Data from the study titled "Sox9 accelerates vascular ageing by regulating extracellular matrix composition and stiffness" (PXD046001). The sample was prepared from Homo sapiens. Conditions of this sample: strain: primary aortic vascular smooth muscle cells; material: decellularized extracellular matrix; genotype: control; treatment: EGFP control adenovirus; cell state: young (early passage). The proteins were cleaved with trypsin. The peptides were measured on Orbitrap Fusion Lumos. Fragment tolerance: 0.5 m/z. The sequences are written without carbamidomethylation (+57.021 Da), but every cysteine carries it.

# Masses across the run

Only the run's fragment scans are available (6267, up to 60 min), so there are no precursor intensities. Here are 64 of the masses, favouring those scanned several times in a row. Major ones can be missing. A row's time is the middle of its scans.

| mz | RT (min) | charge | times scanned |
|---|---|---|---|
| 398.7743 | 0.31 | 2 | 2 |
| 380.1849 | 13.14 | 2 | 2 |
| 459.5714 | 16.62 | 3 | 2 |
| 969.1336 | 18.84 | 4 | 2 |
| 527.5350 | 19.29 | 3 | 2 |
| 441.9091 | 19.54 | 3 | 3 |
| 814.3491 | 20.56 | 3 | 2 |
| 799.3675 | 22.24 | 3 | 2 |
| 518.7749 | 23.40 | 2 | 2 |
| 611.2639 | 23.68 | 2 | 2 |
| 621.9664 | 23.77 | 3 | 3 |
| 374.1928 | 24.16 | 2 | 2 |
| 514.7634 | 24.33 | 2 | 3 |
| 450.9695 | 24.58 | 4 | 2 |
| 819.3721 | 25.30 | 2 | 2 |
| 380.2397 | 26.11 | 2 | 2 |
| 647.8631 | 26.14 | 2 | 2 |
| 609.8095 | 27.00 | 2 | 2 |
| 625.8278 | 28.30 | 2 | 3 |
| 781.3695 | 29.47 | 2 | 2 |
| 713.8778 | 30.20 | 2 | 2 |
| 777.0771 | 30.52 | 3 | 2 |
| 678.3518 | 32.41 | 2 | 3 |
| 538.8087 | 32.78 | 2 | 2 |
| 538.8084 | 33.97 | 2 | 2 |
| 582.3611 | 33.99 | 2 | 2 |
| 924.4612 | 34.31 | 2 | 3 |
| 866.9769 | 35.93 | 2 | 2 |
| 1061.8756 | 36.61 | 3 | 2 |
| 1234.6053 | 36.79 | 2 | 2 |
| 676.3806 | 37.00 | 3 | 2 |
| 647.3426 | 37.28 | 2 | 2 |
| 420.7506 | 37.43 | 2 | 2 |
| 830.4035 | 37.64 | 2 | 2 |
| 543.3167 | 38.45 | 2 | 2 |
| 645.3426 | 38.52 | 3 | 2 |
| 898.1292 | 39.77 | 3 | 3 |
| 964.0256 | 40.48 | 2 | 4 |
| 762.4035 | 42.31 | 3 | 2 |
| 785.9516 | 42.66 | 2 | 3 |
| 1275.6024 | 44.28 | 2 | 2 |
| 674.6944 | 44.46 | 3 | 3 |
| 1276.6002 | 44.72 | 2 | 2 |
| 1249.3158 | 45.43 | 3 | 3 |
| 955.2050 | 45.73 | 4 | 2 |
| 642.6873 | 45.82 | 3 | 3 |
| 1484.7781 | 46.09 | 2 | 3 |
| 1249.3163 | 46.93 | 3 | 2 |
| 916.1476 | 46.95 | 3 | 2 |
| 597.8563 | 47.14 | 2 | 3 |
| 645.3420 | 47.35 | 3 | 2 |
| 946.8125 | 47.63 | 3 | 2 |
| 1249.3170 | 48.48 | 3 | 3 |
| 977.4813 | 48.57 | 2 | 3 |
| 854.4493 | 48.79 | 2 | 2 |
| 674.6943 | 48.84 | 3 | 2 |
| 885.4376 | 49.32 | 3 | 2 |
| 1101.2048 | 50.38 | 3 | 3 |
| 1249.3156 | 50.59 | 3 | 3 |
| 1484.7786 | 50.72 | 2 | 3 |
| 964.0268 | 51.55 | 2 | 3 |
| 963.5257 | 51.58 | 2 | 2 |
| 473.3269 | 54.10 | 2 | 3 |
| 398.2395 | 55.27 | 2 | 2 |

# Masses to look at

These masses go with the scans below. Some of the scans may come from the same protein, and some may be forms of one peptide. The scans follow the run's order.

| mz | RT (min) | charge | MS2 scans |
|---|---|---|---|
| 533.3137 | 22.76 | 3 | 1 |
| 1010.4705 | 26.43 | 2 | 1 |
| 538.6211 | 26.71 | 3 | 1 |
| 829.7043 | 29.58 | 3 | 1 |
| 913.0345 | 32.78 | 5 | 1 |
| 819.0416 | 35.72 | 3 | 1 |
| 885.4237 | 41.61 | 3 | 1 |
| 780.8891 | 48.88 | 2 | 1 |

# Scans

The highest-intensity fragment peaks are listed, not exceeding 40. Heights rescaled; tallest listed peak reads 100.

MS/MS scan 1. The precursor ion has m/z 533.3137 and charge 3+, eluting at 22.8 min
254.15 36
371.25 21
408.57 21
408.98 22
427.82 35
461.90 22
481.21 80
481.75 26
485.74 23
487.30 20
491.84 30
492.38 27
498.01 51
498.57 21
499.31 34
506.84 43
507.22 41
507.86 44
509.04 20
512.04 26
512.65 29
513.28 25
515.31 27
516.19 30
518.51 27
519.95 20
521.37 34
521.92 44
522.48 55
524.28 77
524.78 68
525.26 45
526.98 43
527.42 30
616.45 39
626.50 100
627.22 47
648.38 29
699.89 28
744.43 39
Likeliest peptide: FARLQKLHTSIAGR
Estimated confidence: 90%
Alternative assignments: n/a
Explained peaks: b8++ 498.01 | b5 616.45 | b6 744.43 | y8++ 427.82 | y9++ 491.84 | precursor-H2O+++ 527.42 | b11++ 648.38 | y11+++ 408.98 | y7++ or y10+++ 371.25

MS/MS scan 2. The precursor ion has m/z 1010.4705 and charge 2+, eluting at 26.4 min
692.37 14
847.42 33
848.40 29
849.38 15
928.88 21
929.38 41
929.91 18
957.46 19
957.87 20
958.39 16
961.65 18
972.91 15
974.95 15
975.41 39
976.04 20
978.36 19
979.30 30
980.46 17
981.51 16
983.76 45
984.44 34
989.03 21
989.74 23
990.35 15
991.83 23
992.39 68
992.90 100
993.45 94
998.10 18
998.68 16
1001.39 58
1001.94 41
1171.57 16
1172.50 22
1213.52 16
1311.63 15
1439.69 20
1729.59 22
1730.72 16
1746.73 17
Likeliest peptide: AEGNSKFTYTVLEDGCTK
Estimated confidence: 60%
Alternative assignments: n/a
Explained peaks: precursor-H2O++ 1001.39 | y17++ 975.41 | b9 998.68 | b12 1311.63 | y6-NH3 692.37

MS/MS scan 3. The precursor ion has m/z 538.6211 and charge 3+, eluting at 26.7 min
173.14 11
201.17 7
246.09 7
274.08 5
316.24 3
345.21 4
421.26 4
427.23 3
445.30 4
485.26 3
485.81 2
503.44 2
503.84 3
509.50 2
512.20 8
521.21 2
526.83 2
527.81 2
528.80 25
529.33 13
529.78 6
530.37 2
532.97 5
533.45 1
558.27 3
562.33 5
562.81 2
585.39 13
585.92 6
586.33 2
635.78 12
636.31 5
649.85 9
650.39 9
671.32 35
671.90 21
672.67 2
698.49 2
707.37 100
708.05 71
Likeliest peptide: SLDEISQPAQELKR
Estimated confidence: 90%
Alternative assignments: KDTGRLHVDFAQAR - 5%
Another sequence also explains some of the peaks.
Explained peaks, taking the likeliest candidate: y12++ 707.37 | y9++ 528.80 | y10++ 585.39 | a2 173.14 | y11++ 649.85 | b2 201.17 | y7++ 421.26 | b4 445.30 | y8++ 485.26 | b5 558.27 | b3 316.24

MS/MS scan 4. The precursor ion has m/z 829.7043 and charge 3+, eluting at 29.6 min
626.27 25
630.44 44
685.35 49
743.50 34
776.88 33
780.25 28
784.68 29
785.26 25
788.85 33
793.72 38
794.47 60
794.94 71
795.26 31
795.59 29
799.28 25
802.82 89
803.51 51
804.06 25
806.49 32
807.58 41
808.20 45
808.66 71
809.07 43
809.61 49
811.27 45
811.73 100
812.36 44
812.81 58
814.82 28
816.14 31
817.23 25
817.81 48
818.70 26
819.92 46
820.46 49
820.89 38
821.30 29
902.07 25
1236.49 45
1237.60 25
Likeliest peptide: FRECNM[Oxidation]GNLICDAM[Oxidation]INNNLR
Estimated confidence: 90%
Alternative assignments: n/a
Explained peaks: y14++ 817.81 | y10 1236.49 | y5 630.44 | y6 743.50 | y13++ 788.85 | b13++ 799.28 | b10++ 626.27 | y10 isotope 1237.60

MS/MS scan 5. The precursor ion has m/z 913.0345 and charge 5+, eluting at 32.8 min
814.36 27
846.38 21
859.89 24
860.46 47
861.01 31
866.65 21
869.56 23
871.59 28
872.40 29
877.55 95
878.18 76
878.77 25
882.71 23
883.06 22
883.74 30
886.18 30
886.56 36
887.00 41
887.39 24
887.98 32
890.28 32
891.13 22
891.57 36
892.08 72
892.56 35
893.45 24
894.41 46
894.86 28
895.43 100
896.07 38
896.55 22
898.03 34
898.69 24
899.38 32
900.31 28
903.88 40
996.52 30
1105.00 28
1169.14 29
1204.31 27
Likeliest peptide: ELAAEVEVQDGPNEDGEMFMRP[Oxidation]GKLFDYFPKPYPNSEAAR selected as M+1
Estimated confidence: 15%
Alternative assignments: ICEQFEAETPTDSETTQKARFEMVLDLMQQLQDLGHPPK - 10%
Explained peaks, taking the likeliest candidate: none made

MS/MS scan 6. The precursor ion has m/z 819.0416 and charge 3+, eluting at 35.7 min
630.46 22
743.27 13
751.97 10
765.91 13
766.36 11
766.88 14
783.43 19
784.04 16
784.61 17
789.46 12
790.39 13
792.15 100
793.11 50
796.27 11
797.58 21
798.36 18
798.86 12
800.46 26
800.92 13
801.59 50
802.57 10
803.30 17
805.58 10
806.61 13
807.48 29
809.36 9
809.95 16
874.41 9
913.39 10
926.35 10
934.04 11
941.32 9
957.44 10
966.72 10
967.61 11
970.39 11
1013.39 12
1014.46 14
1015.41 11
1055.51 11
Likeliest peptide: FRECNMGNLICDAMINNNLR
Estimated confidence: 90%
Alternative assignments: n/a
Explained peaks: y5 630.46 | y6 743.27 | b16++ 970.39 | b15++ 913.39 | y7 874.41 | y14++ 809.36

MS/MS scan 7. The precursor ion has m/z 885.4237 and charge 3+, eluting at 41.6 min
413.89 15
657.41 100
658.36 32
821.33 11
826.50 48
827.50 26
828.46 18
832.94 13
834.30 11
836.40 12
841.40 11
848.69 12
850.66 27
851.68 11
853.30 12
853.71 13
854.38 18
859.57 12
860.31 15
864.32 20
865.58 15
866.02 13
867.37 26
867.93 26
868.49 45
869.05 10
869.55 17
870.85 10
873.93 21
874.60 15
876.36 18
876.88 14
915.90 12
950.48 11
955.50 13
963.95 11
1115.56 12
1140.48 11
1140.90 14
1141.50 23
Likeliest peptide: HGGEDYVFSLLTGYCEPPTGVSLR
Estimated confidence: 60%
Alternative assignments: n/a
Explained peaks: y8 826.50 | b15++ 850.66 | y8 isotope 827.50 | y8++ 413.89 | b21++ 1140.90 | y9 955.50 | y10 1115.56 | b15-H2O++ 841.40

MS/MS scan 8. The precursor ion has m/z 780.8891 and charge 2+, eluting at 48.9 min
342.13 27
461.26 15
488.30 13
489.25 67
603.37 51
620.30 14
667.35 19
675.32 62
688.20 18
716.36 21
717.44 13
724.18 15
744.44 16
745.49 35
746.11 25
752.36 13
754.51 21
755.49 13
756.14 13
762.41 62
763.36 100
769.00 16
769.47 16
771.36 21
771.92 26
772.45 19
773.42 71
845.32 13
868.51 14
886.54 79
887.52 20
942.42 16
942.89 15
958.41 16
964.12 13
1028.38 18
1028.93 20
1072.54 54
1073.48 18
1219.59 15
Likeliest peptide: unknown

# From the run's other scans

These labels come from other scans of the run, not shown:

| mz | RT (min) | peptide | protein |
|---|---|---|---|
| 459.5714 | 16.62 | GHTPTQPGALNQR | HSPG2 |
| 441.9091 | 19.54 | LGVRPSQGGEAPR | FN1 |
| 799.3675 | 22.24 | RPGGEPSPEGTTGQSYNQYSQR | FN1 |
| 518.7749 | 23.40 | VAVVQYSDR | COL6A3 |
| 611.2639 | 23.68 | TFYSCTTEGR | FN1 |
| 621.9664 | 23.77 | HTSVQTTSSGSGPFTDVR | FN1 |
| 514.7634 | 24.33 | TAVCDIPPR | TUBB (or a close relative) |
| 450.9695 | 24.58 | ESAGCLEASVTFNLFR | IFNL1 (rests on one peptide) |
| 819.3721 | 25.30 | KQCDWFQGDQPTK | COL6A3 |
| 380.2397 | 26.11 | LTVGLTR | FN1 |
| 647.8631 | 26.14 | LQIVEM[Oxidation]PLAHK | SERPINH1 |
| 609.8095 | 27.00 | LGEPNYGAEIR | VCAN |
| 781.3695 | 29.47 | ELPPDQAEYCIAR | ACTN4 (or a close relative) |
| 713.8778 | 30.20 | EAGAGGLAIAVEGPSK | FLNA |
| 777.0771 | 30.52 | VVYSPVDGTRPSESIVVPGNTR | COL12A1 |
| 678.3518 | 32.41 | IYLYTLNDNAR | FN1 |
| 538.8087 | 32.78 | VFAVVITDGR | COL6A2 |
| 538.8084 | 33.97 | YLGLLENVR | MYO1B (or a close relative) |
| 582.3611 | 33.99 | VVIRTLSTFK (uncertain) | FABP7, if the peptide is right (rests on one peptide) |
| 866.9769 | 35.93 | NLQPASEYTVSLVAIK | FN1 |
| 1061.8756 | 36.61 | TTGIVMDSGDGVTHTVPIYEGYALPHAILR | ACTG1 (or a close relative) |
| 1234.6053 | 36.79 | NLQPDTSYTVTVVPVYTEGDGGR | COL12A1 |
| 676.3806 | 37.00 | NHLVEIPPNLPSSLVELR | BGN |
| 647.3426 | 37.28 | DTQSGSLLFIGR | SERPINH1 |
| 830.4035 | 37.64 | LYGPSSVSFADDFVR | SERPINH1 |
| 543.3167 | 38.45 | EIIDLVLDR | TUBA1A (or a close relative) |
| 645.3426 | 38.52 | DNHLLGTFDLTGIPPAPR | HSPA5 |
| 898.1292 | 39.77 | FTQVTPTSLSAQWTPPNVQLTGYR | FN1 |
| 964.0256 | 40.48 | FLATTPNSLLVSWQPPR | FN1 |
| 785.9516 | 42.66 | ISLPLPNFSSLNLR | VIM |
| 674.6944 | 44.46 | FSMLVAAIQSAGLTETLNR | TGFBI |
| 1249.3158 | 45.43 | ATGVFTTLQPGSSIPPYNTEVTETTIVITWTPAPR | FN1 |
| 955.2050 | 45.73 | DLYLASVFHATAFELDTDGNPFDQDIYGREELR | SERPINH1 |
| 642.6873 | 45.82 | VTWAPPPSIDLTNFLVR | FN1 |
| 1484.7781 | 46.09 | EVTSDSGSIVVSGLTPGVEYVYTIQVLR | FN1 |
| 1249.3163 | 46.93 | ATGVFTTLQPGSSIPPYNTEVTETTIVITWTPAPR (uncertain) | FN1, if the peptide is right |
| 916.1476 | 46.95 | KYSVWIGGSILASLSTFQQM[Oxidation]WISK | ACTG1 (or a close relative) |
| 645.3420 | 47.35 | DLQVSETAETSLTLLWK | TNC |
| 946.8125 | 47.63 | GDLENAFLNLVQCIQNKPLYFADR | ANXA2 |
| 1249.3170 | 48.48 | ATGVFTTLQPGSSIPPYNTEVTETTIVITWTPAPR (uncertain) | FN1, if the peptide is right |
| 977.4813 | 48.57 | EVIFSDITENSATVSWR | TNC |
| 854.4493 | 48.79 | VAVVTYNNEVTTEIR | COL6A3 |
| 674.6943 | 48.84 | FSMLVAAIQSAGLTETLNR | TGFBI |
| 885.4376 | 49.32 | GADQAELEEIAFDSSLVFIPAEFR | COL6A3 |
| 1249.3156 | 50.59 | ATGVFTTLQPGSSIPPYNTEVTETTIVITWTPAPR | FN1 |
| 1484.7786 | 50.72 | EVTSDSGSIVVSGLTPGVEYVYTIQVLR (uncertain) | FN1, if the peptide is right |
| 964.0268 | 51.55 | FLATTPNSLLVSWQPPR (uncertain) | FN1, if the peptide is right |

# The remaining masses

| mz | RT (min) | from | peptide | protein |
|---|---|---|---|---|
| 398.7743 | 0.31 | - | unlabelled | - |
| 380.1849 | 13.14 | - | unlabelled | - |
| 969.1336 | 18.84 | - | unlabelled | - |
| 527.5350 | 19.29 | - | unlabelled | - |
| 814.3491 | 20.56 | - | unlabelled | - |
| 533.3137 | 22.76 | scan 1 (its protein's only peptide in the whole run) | FARLQKLHTSIAGR | HMGCR (rests on one peptide) |
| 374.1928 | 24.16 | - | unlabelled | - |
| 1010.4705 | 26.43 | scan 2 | AEGNSKFTYTVLEDGCTK (uncertain) | COL3A1, if the peptide is right |
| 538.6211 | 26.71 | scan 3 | SLDEISQPAQELKR | COL6A3 |
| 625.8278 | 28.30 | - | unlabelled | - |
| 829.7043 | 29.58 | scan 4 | FRECNM[Oxidation]GNLICDAM[Oxidation]INNNLR | NT5E |
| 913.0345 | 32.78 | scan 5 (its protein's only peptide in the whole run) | ELAAEVEVQDGPNEDGEMFMRP[Oxidation]GKLFDYFPKPYPNSEAAR selected as M+1 (only a guess) | CYC1, if the peptide is right (rests on one peptide) |
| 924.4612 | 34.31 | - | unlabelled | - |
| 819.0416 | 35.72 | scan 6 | FRECNMGNLICDAMINNNLR | NT5E |
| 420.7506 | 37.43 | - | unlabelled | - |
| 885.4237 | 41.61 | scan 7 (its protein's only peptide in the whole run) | HGGEDYVFSLLTGYCEPPTGVSLR (uncertain) | CYC1, if the peptide is right (rests on one peptide) |
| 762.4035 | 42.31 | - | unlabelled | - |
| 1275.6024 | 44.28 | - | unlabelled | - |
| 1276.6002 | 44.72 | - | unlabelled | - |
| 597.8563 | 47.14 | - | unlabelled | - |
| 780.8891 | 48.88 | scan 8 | unlabelled | - |
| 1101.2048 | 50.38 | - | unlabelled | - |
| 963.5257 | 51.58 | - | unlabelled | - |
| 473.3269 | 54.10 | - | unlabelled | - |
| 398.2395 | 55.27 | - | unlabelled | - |